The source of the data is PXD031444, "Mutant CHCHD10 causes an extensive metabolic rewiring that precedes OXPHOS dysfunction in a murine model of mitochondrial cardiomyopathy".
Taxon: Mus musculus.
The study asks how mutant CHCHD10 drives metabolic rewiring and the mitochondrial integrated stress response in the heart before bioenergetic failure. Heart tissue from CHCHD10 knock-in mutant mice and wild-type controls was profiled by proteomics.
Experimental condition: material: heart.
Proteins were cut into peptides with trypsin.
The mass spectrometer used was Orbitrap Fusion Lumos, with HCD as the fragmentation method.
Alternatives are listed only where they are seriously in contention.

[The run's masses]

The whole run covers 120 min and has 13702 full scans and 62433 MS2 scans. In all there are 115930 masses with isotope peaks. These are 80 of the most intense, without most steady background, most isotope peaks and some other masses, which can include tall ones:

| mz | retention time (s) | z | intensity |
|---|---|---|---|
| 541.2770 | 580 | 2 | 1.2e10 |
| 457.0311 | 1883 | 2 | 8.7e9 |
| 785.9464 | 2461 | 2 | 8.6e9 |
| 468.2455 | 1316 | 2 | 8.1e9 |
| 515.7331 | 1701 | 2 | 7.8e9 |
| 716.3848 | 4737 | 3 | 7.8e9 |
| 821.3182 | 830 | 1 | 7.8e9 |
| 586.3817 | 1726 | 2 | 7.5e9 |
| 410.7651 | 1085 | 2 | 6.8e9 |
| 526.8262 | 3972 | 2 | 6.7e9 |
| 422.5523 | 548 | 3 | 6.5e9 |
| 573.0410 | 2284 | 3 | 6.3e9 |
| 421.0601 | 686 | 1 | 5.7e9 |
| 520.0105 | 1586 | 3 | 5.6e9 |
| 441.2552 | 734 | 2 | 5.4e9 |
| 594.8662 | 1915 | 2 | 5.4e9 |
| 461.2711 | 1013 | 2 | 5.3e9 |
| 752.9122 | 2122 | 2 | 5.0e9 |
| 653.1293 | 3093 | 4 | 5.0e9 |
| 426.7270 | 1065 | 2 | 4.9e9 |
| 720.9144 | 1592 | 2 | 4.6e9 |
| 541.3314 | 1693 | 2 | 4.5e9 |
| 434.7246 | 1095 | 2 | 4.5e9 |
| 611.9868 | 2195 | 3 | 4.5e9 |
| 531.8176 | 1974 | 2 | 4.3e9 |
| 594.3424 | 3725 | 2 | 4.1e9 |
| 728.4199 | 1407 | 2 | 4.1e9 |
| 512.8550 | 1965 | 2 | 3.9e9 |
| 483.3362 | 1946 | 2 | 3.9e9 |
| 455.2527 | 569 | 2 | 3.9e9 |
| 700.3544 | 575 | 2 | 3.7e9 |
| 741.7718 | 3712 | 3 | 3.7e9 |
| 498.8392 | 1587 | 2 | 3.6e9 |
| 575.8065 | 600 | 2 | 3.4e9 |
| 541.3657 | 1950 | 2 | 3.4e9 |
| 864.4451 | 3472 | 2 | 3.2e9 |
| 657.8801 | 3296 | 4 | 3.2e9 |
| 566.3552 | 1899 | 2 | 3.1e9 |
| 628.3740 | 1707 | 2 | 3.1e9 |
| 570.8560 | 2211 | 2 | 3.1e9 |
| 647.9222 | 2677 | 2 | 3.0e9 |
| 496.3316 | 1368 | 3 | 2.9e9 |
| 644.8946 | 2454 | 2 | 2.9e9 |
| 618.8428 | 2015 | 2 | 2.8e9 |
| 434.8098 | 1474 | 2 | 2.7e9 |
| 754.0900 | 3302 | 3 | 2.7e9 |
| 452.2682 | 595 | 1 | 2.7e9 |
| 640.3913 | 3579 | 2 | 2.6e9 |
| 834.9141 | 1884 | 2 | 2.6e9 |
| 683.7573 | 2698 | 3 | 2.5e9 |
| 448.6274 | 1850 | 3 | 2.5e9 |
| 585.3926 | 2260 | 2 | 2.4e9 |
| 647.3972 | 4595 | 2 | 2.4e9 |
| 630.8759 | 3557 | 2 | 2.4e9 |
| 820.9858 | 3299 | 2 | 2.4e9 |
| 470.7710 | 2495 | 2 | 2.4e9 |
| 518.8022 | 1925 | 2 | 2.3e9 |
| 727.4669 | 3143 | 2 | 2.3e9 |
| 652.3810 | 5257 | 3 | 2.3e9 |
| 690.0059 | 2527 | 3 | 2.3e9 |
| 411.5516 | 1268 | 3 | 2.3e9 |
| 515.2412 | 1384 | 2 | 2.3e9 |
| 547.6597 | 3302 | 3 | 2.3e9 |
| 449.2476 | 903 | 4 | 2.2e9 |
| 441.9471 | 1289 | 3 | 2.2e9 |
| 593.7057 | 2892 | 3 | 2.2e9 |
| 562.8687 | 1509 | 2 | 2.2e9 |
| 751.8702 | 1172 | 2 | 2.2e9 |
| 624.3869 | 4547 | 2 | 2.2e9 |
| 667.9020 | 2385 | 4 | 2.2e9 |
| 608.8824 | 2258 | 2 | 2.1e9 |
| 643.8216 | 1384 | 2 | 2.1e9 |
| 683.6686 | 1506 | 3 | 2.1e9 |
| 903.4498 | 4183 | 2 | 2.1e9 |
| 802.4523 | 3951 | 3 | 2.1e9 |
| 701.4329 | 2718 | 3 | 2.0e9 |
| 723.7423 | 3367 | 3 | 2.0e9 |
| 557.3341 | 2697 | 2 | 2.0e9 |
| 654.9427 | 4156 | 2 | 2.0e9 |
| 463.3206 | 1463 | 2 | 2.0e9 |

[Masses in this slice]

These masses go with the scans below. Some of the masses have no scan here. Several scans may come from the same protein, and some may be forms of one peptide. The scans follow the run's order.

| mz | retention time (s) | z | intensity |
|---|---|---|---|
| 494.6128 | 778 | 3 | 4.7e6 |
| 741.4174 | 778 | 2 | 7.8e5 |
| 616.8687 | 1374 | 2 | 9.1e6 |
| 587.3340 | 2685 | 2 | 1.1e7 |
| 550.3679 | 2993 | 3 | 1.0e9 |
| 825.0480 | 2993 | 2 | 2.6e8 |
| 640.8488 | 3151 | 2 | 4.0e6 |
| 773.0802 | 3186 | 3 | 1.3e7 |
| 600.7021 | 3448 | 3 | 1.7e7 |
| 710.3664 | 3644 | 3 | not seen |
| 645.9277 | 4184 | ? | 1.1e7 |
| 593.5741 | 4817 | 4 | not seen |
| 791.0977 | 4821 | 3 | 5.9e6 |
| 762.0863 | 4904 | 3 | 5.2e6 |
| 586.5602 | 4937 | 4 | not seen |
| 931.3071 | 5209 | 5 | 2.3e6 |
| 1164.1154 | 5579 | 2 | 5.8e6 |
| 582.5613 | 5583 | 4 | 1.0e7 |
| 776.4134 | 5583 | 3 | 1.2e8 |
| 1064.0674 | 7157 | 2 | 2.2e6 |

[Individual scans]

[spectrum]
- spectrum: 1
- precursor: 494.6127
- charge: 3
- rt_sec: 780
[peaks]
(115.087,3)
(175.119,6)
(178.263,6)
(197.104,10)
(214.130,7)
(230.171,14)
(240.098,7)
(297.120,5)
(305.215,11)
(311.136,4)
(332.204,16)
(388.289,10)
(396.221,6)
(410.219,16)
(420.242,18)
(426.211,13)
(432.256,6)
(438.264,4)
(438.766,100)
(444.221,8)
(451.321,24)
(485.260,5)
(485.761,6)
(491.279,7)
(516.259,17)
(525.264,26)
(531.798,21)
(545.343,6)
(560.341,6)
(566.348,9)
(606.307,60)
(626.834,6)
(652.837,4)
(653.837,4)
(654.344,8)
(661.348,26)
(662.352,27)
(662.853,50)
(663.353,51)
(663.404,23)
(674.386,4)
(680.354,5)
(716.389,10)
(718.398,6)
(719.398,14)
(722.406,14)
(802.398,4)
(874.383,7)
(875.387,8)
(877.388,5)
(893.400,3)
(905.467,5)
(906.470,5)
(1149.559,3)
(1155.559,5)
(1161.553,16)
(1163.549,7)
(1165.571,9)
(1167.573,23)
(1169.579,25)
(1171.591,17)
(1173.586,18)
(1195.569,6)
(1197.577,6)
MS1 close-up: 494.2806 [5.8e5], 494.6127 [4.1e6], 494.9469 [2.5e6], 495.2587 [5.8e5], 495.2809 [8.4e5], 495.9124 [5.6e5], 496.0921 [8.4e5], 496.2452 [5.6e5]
Match: (tmtpro)-DADGRPDK(tmtpro)
Estimated confidence: very high, 99%
Interpreted peaks: 438.766 (y5++) | 606.307 (b3+) | 451.321 (y1+) | 663.404 (y3+) | 531.798 (y7++) | 420.242 (b1+) | 516.259 (b7++) | 410.219 (b5++) | 332.204 (y3++) | 426.211 (int DGRP) | 305.215 (tag ion) | 566.348 (y2+) | 491.279 (b2+) | 802.398 (b5-NH3+)

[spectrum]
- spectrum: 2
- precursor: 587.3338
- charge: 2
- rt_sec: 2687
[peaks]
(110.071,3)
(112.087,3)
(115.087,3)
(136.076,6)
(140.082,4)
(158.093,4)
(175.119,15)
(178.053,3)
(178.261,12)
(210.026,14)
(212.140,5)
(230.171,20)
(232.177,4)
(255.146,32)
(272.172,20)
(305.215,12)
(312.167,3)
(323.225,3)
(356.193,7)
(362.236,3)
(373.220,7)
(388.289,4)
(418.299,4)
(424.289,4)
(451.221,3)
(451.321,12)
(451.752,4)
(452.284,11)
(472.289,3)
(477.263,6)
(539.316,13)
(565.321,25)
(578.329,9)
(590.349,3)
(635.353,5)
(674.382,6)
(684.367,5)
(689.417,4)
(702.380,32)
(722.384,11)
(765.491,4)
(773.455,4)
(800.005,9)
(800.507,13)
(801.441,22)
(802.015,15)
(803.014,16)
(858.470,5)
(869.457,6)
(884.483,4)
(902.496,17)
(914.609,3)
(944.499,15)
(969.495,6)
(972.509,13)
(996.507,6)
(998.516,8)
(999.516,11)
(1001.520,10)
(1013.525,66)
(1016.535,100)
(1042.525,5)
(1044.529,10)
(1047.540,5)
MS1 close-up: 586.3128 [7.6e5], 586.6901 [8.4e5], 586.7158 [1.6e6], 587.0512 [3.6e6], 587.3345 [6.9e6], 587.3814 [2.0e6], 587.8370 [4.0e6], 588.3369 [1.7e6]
Match: (tmtpro)-FSYVTPR
Estimated confidence: very high, 99%
Interpreted peaks: 255.146 (y2-NH3+) | 702.380 (b3+) | 801.441 (b4+) | 272.172 (y2+) | 902.496 (b5+) | 175.119 (y1+) | 539.316 (b2+) | 305.215 (tag ion) | 452.284 (b1+) | 722.384 (y6+) | 578.329 (prec-H2O++) | 356.193 (y3-NH3+) | 373.220 (y3+) | 674.382 (a3+) | 136.076 (imm Y) | 635.353 (y5+) | 684.367 (b3-H2O+) | 158.093 (y1-NH3+) | 884.483 (b5-H2O+) | 773.455 (a4+) | 424.289 (a1+) | 472.289 (y4+) | 112.087 (imm R-NH3) | 451.221 (int SYVT)

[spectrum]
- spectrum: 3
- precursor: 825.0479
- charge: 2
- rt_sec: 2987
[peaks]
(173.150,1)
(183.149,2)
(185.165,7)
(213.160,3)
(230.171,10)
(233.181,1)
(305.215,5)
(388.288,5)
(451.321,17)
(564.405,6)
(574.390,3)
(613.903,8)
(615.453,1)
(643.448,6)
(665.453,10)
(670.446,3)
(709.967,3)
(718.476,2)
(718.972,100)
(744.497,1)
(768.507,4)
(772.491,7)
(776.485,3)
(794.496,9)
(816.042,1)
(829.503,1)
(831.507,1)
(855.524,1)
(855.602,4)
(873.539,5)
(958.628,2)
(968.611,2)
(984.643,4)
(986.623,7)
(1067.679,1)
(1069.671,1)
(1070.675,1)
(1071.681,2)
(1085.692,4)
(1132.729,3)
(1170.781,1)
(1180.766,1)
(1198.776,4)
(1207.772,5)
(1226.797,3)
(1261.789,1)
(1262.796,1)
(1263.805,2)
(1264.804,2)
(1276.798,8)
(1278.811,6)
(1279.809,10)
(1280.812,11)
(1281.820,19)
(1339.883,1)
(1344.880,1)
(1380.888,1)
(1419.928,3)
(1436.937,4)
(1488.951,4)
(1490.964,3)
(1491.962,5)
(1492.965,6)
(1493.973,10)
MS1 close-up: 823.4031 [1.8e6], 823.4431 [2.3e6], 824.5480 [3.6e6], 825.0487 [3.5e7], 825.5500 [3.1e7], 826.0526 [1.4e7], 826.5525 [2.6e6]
Match: LVPLK(tmtpro)ETIK(tmtpro)
Estimated confidence: very high, 99%
Interpreted peaks: 718.972 (y7++) | 451.321 (y1+) | 665.453 (y3+) | 794.496 (y4+) | 613.903 (y5++) | 986.623 (int PLK(tmtpro)ETI) | 772.491 (int PLK(tmtpro)E) | 185.165 (a2+) | 564.405 (y2+) | 643.448 (int PLK(tmtpro)) | 305.215 (tag ion) | 873.539 (int PLK(tmtpro)ET) | 984.643 (b6+) | 1436.937 (y7+) | 1085.692 (b7+) | 855.602 (b5+) | 768.507 (y8++) | 1198.776 (b8+) | 776.485 (y4-H2O+) | 709.967 (y7-H2O++) | 1226.797 (y5+) | 213.160 (b2+) | 670.446 (y6++) | 1067.679 (b7-H2O+) | 1180.766 (b8-H2O+) | 1170.781 (a8+) | 1339.883 (y6+) | 816.042 (prec-H2O++)

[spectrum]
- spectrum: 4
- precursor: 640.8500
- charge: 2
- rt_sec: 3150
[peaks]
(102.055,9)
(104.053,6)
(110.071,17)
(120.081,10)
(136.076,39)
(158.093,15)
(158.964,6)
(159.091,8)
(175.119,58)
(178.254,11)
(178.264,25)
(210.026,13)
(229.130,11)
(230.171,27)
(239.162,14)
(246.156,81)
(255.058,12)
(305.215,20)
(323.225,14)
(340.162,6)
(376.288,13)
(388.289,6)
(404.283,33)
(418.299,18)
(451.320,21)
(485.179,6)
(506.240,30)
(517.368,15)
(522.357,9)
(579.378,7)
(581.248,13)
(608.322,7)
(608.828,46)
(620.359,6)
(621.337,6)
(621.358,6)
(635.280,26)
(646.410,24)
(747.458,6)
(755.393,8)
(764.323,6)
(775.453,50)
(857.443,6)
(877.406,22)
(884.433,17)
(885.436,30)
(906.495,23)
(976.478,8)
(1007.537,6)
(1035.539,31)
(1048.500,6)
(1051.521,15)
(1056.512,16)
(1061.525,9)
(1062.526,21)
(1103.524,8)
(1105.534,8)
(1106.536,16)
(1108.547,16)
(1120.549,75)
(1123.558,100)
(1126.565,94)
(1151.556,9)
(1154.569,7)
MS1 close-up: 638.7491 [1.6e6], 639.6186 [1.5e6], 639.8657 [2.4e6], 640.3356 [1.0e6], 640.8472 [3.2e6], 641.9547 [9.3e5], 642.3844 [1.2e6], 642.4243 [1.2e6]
Match: (tmtpro)-VLEEMEAR
Estimated confidence: very high, 99%
Interpreted peaks: 246.156 (y2+) | 175.119 (y1+) | 775.453 (b4+) | 404.283 (b1+) | 1035.539 (b6+) | 506.240 (y4+) | 635.280 (y5+) | 646.410 (b3+) | 906.495 (b5+) | 877.406 (y7+) | 305.215 (tag ion) | 517.368 (b2+) | 158.093 (y1-NH3+) | 376.288 (a1+) | 229.130 (y2-NH3+) | 102.055 (imm E) | 104.053 (imm M) | 764.323 (y6+) | 747.458 (a4+) | 1007.537 (a6+)

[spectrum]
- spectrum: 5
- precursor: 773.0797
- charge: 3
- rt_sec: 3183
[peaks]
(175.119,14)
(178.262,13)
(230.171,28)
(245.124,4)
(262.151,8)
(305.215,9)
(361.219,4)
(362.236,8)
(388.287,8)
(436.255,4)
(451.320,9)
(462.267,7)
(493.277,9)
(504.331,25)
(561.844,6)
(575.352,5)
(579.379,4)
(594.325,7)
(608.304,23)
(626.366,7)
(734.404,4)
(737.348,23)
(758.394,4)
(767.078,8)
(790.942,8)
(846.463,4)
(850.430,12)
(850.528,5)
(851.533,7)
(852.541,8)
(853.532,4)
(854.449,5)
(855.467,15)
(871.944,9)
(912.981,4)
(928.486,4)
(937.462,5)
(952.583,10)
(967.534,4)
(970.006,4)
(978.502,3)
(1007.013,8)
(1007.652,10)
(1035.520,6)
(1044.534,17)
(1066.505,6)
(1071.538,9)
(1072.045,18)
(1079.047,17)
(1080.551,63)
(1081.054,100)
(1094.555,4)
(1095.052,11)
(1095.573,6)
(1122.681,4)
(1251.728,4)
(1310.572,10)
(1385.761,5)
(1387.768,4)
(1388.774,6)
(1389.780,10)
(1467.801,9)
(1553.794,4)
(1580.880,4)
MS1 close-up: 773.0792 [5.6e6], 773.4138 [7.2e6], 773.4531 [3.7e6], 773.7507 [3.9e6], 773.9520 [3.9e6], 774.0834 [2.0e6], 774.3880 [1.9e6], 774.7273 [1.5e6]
Match: (tmtpro)-GMDELSEEDK(tmtpro)LTVSR
Estimated confidence: very high, 99%
Interpreted peaks: 504.331 (y6++) | 608.304 (b3+) | 737.348 (b4+) | 855.467 (y12++) | 175.119 (y1+) | 850.430 (b5+) | 1310.572 (b9+) | 1007.652 (y6+) | 305.215 (tag ion) | 871.944 (b10++) | 493.277 (b2+) | 1467.801 (y10+) | 767.078 (prec-H2O+++) | 790.942 (y11++) | 362.236 (b1+) | 262.151 (y2+) | 626.366 (y8++) | 462.267 (y4+) | 1066.505 (b7+) | 561.844 (y7++) | 937.462 (b6+) | 575.352 (y5+) | 245.124 (y2-NH3+) | 1251.728 (y8+) | 361.219 (y3+) | 912.981 (y13++) | 928.486 (b11++) | 1122.681 (y7+) | 846.463 (y12-H2O++) | 970.006 (b12-H2O++) | 734.404 (y10++) | 1580.880 (y11+) | 978.502 (y14++)

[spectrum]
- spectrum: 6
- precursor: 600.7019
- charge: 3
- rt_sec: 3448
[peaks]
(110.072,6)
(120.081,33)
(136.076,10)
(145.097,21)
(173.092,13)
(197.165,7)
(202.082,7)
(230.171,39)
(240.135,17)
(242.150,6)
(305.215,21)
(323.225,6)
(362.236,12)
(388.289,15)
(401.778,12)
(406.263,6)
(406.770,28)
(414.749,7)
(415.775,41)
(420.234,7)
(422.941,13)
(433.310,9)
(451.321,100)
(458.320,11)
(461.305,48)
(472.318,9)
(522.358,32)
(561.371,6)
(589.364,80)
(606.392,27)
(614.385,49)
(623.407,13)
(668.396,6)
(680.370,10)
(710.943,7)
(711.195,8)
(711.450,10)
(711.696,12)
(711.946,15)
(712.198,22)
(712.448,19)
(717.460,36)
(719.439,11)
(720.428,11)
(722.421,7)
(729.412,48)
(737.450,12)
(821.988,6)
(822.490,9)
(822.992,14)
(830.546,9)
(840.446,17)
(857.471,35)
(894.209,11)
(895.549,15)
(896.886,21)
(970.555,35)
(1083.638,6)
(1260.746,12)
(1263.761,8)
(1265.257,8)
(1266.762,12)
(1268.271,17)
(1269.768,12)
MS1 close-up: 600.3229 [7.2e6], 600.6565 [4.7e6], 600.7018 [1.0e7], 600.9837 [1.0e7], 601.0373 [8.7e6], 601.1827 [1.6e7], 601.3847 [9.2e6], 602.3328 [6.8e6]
Match: GVQK(tmtpro)ILQDYK(tmtpro)
Estimated confidence: very high, 99%
Interpreted peaks: 451.321 (y1+) | 614.385 (y2+) | 729.412 (y3+) | 415.775 (b5++) | 717.460 (b4+) | 857.471 (y4+) | 970.555 (y5+) | 406.770 (b5-H2O++) | 305.215 (tag ion) | 840.446 (y4-NH3+) | 136.076 (imm Y) | 830.546 (b5+) | 472.318 (b6++) | 433.310 (y1-H2O+) | 420.234 (y4-H2O++) | 1083.638 (y6+)

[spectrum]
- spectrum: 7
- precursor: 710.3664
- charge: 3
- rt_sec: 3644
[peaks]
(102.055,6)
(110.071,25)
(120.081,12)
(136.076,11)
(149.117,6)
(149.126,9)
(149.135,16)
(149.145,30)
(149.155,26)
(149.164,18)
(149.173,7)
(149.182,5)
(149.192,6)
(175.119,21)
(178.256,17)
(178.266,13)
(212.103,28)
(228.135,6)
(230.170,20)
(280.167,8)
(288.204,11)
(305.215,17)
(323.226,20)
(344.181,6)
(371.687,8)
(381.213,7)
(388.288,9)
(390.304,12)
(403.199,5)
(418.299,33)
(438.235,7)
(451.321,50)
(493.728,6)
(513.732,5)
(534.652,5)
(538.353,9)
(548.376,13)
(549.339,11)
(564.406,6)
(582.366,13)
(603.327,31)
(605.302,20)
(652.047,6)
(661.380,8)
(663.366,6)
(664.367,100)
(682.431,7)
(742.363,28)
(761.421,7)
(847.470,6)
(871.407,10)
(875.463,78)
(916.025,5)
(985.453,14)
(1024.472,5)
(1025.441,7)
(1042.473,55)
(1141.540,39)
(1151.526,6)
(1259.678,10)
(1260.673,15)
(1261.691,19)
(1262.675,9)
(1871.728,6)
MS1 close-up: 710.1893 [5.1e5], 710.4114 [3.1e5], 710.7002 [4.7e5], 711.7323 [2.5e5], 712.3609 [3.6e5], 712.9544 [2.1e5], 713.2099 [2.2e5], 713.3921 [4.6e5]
Match: (tmtpro)-IMDPNIVGNEHYD(-h2o)VAR
Estimated confidence: high, 85%
Interpreted peaks: 664.367 (b3+) | 875.463 (b5+) | 1042.473 (y9+) | 1141.540 (y10+) | 418.299 (b1+) | 212.103 (int PN) | 742.363 (y6+) | 110.071 (imm H) | 175.119 (y1+) | 605.302 (y5+) | 305.215 (tag ion) | 985.453 (y8+) | 390.304 (a1+) | 136.076 (imm Y) | 549.339 (b2+) | 871.407 (y7+) | 371.687 (y6++) | 1025.441 (y9-NH3+) | 761.421 (b4+) | 228.135 (int NI) | 102.055 (imm E) | 847.470 (a5+)

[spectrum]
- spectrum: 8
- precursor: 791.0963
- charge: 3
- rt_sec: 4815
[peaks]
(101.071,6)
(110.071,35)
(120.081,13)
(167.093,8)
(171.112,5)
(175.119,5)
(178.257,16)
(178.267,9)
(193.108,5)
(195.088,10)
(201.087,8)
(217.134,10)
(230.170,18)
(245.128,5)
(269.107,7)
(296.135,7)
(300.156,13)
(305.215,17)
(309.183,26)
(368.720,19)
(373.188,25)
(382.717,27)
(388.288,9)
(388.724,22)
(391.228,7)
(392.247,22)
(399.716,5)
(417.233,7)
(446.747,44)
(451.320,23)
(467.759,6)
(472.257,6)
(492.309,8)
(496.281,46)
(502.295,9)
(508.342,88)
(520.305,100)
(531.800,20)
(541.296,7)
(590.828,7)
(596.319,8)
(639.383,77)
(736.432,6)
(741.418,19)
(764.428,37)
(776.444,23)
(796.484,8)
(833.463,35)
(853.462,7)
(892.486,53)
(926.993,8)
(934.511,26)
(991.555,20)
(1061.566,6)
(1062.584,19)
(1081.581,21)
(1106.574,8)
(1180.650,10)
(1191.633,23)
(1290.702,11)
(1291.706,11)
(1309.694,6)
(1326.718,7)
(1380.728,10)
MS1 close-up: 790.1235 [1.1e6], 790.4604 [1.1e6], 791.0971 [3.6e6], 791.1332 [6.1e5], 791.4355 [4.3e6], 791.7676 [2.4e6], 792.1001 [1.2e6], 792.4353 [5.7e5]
Match: (tmtpro)-SQPFQVAEVFTGHMGK(tmtpro)
Estimated confidence: very high, 99%
Interpreted peaks: 520.305 (b2+) | 508.342 (y2+) | 639.383 (y3+) | 892.486 (b5+) | 764.428 (b4+) | 833.463 (y5+) | 110.071 (imm H) | 934.511 (y6+) | 373.188 (int QPF) | 451.320 (y1+) | 1191.633 (b8+) | 776.444 (y4+) | 392.247 (b1+) | 388.724 (y4++) | 1081.581 (y7+) | 991.555 (b6+) | 1062.584 (b7+) | 305.215 (tag ion) | 300.156 (int VAE) | 120.081 (imm F) | 1291.706 (b9+ M+1) | 1290.702 (b9+) | 195.088 (int GH) | 217.134 (int PF-CO) | 1380.728 (y10+) | 1180.650 (y8+) | 502.295 (b2-H2O+) | 492.309 (a2+) | 201.087 (int AE) | 167.093 (int GH-CO) | 417.233 (y5++) | 296.135 (int TGH) | 541.296 (y7++) | 590.828 (y8++) | 269.107 (int HM) | 1309.694 (y9+) | 736.432 (a4+) | 101.071 (imm Q) | 467.759 (y6++) | 472.257 (int PFQV) | 171.112 (int VA) | 245.128 (int PF)

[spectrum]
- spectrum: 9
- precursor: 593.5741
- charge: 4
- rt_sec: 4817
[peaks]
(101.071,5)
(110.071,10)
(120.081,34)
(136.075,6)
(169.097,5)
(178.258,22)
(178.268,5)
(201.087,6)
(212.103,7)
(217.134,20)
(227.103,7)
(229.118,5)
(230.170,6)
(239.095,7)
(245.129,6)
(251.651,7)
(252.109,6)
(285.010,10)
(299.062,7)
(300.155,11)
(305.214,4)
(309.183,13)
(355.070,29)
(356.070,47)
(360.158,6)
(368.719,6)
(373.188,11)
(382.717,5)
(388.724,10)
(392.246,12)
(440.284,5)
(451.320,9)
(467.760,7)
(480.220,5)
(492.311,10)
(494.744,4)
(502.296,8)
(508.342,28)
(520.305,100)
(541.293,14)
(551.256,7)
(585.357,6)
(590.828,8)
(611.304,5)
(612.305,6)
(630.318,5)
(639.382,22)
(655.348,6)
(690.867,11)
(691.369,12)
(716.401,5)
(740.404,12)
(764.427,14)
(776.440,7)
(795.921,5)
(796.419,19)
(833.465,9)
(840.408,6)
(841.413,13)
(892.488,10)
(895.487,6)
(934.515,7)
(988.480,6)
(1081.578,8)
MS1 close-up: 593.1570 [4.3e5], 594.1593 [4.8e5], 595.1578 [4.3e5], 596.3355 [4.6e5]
The same neutral mass as scan 8, in a different charge state and at about the same time. Shared peaks include scan 8's y4+, y4++, y5+, y6+, y6++, y7+, y7++ and y8++.
Match: (tmtpro)-SQPFQVAEVFTGHMGK(tmtpro)
Estimated confidence: very high, 99%
Interpreted peaks: 520.305 (b2+) | 120.081 (imm F) | 508.342 (y2+) | 639.382 (y3+) | 217.134 (int PF-CO) | 541.293 (y7++) | 764.427 (b4+) | 392.246 (b1+) | 691.369 (y10++ M+1) | 740.404 (y11++) | 373.188 (int QPF) | 690.867 (y10++) | 300.155 (int VAE) | 892.488 (b5+) | 388.724 (y4++) | 110.071 (imm H) | 492.311 (a2+) | 451.320 (y1+) | 833.465 (y5+) | 590.828 (y8++) | 502.296 (b2-H2O+) | 1081.578 (y7+) | 467.760 (y6++) | 776.440 (y4+) | 934.515 (y6+) | 245.129 (int PF) | 655.348 (y9++) | 201.087 (int AE) | 101.071 (imm Q) | 795.921 (y12-NH3++) | 229.118 (int EV) | 305.214 (tag ion)

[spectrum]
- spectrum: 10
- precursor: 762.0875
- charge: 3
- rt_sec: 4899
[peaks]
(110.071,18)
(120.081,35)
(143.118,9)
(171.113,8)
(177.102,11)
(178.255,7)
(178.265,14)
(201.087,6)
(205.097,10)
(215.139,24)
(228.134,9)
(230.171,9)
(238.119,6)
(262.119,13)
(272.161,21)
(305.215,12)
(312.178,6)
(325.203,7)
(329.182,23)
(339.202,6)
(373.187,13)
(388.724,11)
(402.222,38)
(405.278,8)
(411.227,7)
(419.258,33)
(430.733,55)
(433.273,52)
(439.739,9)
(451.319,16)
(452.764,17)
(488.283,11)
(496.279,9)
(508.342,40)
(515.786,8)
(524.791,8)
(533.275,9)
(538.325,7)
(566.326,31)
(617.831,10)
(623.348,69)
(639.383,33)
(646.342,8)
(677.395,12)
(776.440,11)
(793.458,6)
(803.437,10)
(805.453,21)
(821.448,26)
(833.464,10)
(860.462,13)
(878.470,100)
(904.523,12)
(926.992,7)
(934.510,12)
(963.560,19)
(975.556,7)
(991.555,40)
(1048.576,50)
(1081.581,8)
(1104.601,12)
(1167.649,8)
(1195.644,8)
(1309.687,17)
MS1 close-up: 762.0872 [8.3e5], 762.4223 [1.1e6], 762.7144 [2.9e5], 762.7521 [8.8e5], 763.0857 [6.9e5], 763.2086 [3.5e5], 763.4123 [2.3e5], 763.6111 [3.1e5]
Compared with scan 8, this peptide measures about 87.03 Da lighter. Recurring here: scan 8's y2+, y3+, y4+, y4++, y5+, y6+, y7+ and y9+. Moved by the same mass: that scan's b2+ to 433.273 (b1+ here), b4+ to 677.395 (b3+ here), b5+ to 805.453 (b4+ here), b6+ to 904.523 (b5+ here), b7+ to 975.556 (b6+ here).
Match: (tmtpro)-QPFQVAEVFTGHMGK(tmtpro)
Estimated confidence: very high, 99%
Interpreted peaks: 433.273 (b1+) | 508.342 (y2+) | 120.081 (imm F) | 639.383 (y3+) | 805.453 (b4+) | 110.071 (imm H) | 1309.687 (y9+) | 451.319 (y1+) | 373.187 (int PFQ) | 934.510 (y6+) | 677.395 (b3+) | 904.523 (b5+) | 305.215 (tag ion) | 1104.601 (b7+) | 776.440 (y4+) | 388.724 (y4++) | 833.464 (y5+) | 1081.581 (y7+) | 405.278 (a1+) | 646.342 (y9-H2O++) | 975.556 (b6+)

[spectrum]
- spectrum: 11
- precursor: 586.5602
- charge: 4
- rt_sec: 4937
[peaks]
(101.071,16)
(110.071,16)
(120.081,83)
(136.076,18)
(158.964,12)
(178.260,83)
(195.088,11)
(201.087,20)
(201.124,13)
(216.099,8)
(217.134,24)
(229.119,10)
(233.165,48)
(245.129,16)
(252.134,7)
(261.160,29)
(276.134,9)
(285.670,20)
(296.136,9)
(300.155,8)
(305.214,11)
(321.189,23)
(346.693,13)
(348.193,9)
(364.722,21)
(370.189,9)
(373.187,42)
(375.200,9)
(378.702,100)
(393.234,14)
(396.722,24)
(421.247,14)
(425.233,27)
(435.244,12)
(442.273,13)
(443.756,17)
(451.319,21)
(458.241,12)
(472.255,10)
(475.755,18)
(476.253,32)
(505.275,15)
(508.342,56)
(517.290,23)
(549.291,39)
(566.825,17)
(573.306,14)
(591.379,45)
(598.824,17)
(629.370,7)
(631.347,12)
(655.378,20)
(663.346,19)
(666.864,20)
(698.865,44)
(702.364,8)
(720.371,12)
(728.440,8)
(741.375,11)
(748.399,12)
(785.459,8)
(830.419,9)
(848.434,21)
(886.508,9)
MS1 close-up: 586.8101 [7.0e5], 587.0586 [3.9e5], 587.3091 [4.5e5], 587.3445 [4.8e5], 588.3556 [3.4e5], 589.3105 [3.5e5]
Match: FLSQPFQVAEVFTGHM(ox)GK(tmtpro)
Estimated confidence: very high, 98%
Interpreted peaks: 120.081 (imm F) | 508.342 (y2+) | 233.165 (a2+) | 591.379 (y3-CH4SO+) | 698.865 (y10++) | 373.187 (int QPF) | 549.291 (y7++) | 476.253 (b4+) | 261.160 (b2+) | 425.233 (y5++) | 217.134 (int PF-CO) | 396.722 (y4++) | 517.290 (y7-CH4SO++) | 451.319 (y1+) | 364.722 (y4-CH4SO++) | 848.434 (b7+) | 655.378 (y3+) | 666.864 (y10-CH4SO++) | 201.087 (int AE) | 663.346 (y9++) | 475.755 (y6++) | 566.825 (y8-CH4SO++) | 598.824 (y8++) | 443.756 (y6-CH4SO++) | 245.129 (int PF) | 110.071 (imm H) | 101.071 (imm Q) | 573.306 (b5+) | 393.234 (y5-CH4SO++) | 201.124 (int LS) | 631.347 (y9-CH4SO++) | 748.399 (y11++) | 458.241 (b4-H2O+) | 720.371 (b6+) | 195.088 (int GH) | 305.214 (tag ion) | 472.255 (int PFQV) | 229.119 (int EV) | 296.136 (int TGH) | 886.508 (y6-CH4SO+) | 348.193 (b3+) | 830.419 (b7-H2O+) | 276.134 (int FQ) | 375.200 (int FQV) | 300.155 (int VAE) | 785.459 (y5-CH4SO+) | 728.440 (y4-CH4SO+) | 702.364 (b6-H2O+) | 216.099 (int SQ)

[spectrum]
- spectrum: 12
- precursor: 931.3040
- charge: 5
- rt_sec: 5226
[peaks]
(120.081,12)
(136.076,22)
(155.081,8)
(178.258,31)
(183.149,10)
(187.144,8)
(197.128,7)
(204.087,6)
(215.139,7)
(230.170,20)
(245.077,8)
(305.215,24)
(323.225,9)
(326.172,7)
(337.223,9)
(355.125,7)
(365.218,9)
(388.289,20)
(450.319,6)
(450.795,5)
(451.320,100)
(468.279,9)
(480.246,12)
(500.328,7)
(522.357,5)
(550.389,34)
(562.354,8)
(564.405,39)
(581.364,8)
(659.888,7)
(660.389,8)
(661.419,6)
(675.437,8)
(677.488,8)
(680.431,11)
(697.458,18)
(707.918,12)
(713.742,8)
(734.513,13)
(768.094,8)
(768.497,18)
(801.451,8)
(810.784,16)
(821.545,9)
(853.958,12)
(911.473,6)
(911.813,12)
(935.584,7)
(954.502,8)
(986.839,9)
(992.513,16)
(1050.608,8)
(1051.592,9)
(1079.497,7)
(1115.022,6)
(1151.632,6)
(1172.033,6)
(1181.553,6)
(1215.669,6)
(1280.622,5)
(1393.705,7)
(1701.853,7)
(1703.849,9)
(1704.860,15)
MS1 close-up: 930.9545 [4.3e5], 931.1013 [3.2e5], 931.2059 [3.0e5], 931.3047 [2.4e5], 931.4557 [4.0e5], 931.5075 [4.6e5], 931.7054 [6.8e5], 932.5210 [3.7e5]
Match: (tmtpro)-K(tmtpro)YVGFDSWDK(tmtpro)YQMGDQNVYPGPIDNSGLLK(tmtpro) picked at isotope +1
Estimated confidence: high, 95%
Interpreted peaks: 451.320 (y1+) | 564.405 (y2+) | 305.215 (tag ion) | 136.076 (imm Y) | 992.513 (b17+++) | 810.784 (b12+++) | 734.513 (y4+) | 911.813 (b15+++) | 120.081 (imm F) | 480.246 (int PGPID) | 707.918 (y11++) | 853.958 (b9++) | 365.218 (int PGPI) | 821.545 (y5+) | 713.742 (b10+++) | 677.488 (y3+) | 954.502 (b16+++) | 660.389 (b6++ M+1) | 768.094 (b11+++) | 155.081 (int PG) | 1050.608 (y7+) | 659.888 (b6++) | 326.172 (int PID) | 935.584 (y6+) | 500.328 (b3++) | 1151.632 (b11++) | 1215.669 (b12++) | 450.795 (b2++)

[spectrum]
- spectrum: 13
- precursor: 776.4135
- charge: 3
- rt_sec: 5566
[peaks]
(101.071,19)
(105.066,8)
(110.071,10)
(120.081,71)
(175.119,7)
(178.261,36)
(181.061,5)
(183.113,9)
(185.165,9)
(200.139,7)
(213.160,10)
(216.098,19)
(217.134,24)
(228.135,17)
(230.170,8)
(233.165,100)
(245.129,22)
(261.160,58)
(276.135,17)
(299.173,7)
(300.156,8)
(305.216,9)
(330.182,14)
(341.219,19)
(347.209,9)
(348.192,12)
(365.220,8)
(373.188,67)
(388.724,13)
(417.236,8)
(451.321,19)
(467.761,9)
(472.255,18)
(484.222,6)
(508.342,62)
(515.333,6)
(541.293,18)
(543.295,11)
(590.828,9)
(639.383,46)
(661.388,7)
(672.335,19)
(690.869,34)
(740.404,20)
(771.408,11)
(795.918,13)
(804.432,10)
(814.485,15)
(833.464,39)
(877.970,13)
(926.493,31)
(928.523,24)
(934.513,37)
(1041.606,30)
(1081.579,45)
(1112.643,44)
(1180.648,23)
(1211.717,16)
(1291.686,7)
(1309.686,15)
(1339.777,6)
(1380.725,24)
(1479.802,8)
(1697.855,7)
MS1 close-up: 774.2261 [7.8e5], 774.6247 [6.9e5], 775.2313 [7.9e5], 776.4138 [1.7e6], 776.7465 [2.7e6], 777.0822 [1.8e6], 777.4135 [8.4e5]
Compared with scan 11, the neutral mass is about 15.99 Da lighter. The peaks in common include that scan's b2+, b3+, y1+ and y2+. Moved by the same mass, divided by the ion's charge: scan 11's y3+ to 639.383, y4++ to 388.724, y5++ to 417.236, y6++ to 467.761, y7++ to 541.293.
Match: FLSQPFQVAEVFTGHMGK(tmtpro)
Estimated confidence: very high, 99%
Interpreted peaks: 233.165 (a2+) | 120.081 (imm F) | 373.188 (int QPF) | 508.342 (y2+) | 261.160 (b2+) | 639.383 (y3+) | 1081.579 (y7+) | 833.464 (y5+) | 934.513 (y6+) | 690.869 (y10++) | 926.493 (y14++) | 217.134 (int PF-CO) | 1380.725 (y10+) | 1180.648 (y8+) | 245.129 (int PF) | 740.404 (y11++) | 451.321 (y1+) | 672.335 (int PFQVAE) | 216.098 (int SQ) | 101.071 (imm Q) | 472.255 (int PFQV) | 541.293 (y7++) | 228.135 (int QV) | 276.135 (int FQ) | 1309.686 (y9+) | 330.182 (b3-H2O+) | 877.970 (y13++) | 795.918 (y12-NH3++) | 388.724 (y4++) | 348.192 (b3+) | 543.295 (int PFQVA) | 110.071 (imm H) | 804.432 (y12++) | 305.216 (tag ion) | 467.761 (y6++) | 590.828 (y8++) | 1479.802 (y11+) | 300.156 (int VAE) | 417.236 (y5++) | 1291.686 (y9-H2O+) | 200.139 (int QV-CO) | 299.173 (int QVA)

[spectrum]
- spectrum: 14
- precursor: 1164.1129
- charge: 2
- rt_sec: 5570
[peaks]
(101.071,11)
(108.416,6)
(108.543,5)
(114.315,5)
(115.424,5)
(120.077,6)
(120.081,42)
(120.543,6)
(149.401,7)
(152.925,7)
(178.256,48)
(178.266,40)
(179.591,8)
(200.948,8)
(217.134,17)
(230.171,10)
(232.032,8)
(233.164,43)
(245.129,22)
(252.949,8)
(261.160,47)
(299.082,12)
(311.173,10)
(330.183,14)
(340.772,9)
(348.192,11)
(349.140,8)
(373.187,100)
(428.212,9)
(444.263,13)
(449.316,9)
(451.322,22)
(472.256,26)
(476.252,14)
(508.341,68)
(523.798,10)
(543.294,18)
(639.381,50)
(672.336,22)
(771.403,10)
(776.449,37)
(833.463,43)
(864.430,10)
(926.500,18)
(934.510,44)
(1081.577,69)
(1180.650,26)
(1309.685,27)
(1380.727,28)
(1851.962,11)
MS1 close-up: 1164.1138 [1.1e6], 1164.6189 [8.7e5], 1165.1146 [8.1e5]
The same neutral mass as scan 13, at another charge and at about the same time. The peaks in common include scan 13's y3+, y5+, y6+, y7+, y8+, y9+, y10+ and y14++.
Match: FLSQPFQVAEVFTGHMGK(tmtpro)
Estimated confidence: very high, 99%
Interpreted peaks: 373.187 (int QPF) | 1081.577 (y7+) | 508.341 (y2+) | 639.381 (y3+) | 261.160 (b2+) | 934.510 (y6+) | 233.164 (a2+) | 833.463 (y5+) | 120.081 (imm F) | 776.449 (y4+) | 1380.727 (y10+) | 1309.685 (y9+) | 472.256 (int PFQV) | 1180.650 (y8+) | 245.129 (int PF) | 451.322 (y1+) | 672.336 (int PFQVAE) | 926.500 (y14++) | 543.294 (int PFQVA) | 217.134 (int PF-CO) | 476.252 (b4+) | 330.183 (b3-H2O+) | 348.192 (b3+) | 101.071 (imm Q) | 1851.962 (y14+) | 428.212 (int QVAE)

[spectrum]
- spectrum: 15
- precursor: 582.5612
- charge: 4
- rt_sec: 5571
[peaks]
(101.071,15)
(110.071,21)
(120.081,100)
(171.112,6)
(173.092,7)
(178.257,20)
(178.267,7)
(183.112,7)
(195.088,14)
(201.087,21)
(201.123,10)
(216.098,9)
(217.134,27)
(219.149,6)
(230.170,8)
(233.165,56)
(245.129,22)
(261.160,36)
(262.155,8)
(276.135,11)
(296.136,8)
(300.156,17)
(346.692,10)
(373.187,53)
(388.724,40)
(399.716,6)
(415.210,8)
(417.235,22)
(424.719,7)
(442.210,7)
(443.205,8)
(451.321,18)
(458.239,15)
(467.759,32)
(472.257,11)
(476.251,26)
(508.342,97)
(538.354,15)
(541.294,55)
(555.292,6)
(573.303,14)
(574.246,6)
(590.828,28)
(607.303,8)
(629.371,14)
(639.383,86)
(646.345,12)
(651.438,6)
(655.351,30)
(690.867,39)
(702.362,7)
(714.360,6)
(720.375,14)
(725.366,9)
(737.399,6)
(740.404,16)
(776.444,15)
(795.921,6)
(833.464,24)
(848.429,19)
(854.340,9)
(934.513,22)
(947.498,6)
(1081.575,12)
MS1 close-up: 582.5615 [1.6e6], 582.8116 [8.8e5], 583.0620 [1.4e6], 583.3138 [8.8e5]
Same neutral mass as scan 13, in a different charge state and at about the same time. Shared peaks include that scan's y5++, y6+, y6++, y7+, y7++, y8++, y10++ and y11++.
Match: FLSQPFQVAEVFTGHMGK(tmtpro)
Estimated confidence: very high, 99%
Interpreted peaks: 120.081 (imm F) | 508.342 (y2+) | 639.383 (y3+) | 233.165 (a2+) | 541.294 (y7++) | 373.187 (int QPF) | 388.724 (y4++) | 690.867 (y10++) | 261.160 (b2+) | 467.759 (y6++) | 655.351 (y9++) | 590.828 (y8++) | 217.134 (int PF-CO) | 476.251 (b4+) | 833.464 (y5+) | 417.235 (y5++) | 245.129 (int PF) | 934.513 (y6+) | 201.087 (int AE) | 110.071 (imm H) | 848.429 (b7+) | 451.321 (y1+) | 300.156 (int VAE) | 740.404 (y11++) | 101.071 (imm Q) | 776.444 (y4+) | 458.239 (b4-H2O+) | 195.088 (int GH) | 573.303 (b5+) | 720.375 (b6+) | 646.345 (y9-H2O++) | 1081.575 (y7+) | 472.257 (int PFQV) | 276.135 (int FQ) | 201.123 (int LS) | 216.098 (int SQ) | 296.136 (int TGH) | 443.205 (int FTGH) | 183.112 (int LS-H2O) | 173.092 (int AE-CO) | 702.362 (b6-H2O+) | 171.112 (int VA) | 947.498 (b8+) | 795.921 (y12-NH3++) | 555.292 (b5-H2O+)

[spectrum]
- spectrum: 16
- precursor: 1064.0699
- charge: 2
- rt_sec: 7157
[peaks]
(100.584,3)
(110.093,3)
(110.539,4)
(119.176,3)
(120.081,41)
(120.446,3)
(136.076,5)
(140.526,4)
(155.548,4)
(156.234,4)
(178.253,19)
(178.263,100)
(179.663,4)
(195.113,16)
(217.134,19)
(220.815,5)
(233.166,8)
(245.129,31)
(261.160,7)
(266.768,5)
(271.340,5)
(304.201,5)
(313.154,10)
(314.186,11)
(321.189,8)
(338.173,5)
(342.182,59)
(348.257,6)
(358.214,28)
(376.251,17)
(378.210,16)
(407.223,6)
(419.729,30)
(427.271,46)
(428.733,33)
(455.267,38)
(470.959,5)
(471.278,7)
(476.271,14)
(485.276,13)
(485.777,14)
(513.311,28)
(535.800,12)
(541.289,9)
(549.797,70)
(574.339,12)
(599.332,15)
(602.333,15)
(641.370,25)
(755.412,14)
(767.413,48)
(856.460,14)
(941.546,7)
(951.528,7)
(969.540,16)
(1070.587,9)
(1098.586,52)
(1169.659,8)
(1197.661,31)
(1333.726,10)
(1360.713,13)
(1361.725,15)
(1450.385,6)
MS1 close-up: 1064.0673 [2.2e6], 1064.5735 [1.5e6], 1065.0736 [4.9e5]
Match: (tmtpro)-AHQNTLEVYPPFLFF
Estimated confidence: very high, 99%
Interpreted peaks: 549.797 (b7++) | 342.182 (int PPF) | 1098.586 (b7+) | 767.413 (y6+) | 120.081 (imm F) | 455.267 (int PPFL) | 1197.661 (b8+) | 513.311 (b2+) | 358.214 (int PFL) | 641.370 (b3+) | 376.251 (b1+) | 969.540 (b6+) | 1361.725 (b9+ M+1) | 599.332 (b8++) | 602.333 (int PPFLF) | 755.412 (b4+) | 856.460 (b5+) | 1360.713 (b9+) | 313.154 (y2+) | 1070.587 (a7+) | 541.289 (b7-NH3++) | 1169.659 (a8+) | 951.528 (b6-H2O+) | 941.546 (a6+) | 348.257 (a1+) | 136.076 (imm Y)

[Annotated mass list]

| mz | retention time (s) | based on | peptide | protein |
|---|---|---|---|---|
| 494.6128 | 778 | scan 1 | (tmtpro)-DADGRPDK(tmtpro) | Usp15 |
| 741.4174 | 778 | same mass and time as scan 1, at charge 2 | (tmtpro)-DADGRPDK(tmtpro) | Usp15 |
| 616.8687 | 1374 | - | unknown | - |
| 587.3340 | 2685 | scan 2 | (tmtpro)-FSYVTPR | Usp15 |
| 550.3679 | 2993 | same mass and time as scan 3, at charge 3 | LVPLK(tmtpro)ETIK(tmtpro) | Atp5f1b |
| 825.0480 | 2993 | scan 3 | LVPLK(tmtpro)ETIK(tmtpro) | Atp5f1b |
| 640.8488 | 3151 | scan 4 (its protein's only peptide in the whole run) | (tmtpro)-VLEEMEAR | Lin7a (or a close relative) (rests on one peptide) |
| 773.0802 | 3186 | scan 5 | (tmtpro)-GMDELSEEDK(tmtpro)LTVSR | Atp5f1b |
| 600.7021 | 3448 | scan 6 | GVQK(tmtpro)ILQDYK(tmtpro) | Atp5f1b |
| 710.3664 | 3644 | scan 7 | (tmtpro)-IMDPNIVGNEHYD(-h2o)VAR | Atp5f1b |
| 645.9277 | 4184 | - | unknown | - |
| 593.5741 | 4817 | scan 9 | (tmtpro)-SQPFQVAEVFTGHMGK(tmtpro) | Atp5f1b |
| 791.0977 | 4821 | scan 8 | (tmtpro)-SQPFQVAEVFTGHMGK(tmtpro) | Atp5f1b |
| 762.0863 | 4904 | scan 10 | (tmtpro)-QPFQVAEVFTGHMGK(tmtpro) | Atp5f1b |
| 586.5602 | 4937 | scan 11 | FLSQPFQVAEVFTGHM(ox)GK(tmtpro) | Atp5f1b |
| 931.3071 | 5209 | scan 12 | (tmtpro)-K(tmtpro)YVGFDSWDK(tmtpro)YQMGDQNVYPGPIDNSGLLK(tmtpro) picked at isotope +1 | Usp15 |
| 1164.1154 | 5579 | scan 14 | FLSQPFQVAEVFTGHMGK(tmtpro) | Atp5f1b |
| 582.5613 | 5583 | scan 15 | FLSQPFQVAEVFTGHMGK(tmtpro) | Atp5f1b |
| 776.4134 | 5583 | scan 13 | FLSQPFQVAEVFTGHMGK(tmtpro) | Atp5f1b |
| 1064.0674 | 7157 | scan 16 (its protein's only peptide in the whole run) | (tmtpro)-AHQNTLEVYPPFLFF | Mgst3 (rests on one peptide) |

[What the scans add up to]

- Scans 1, 2 and 12: 3 peptides of Ubiquitin carboxyl-terminal hydrolase 15 (Usp15, Q8R5H1). These scans cover residues 43-72, 354-360 and 409-416 of its 981 residues.
- Scans 3, 5, 6, 7, 8, 9, 10, 11, 13, 14 and 15: 7 peptides of ATP synthase F(1) complex catalytic subunit beta, mitochondrial (Atp5f1b, P56480). These scans cover residues 407-432, 442-456 and 463-489 of its 529 residues.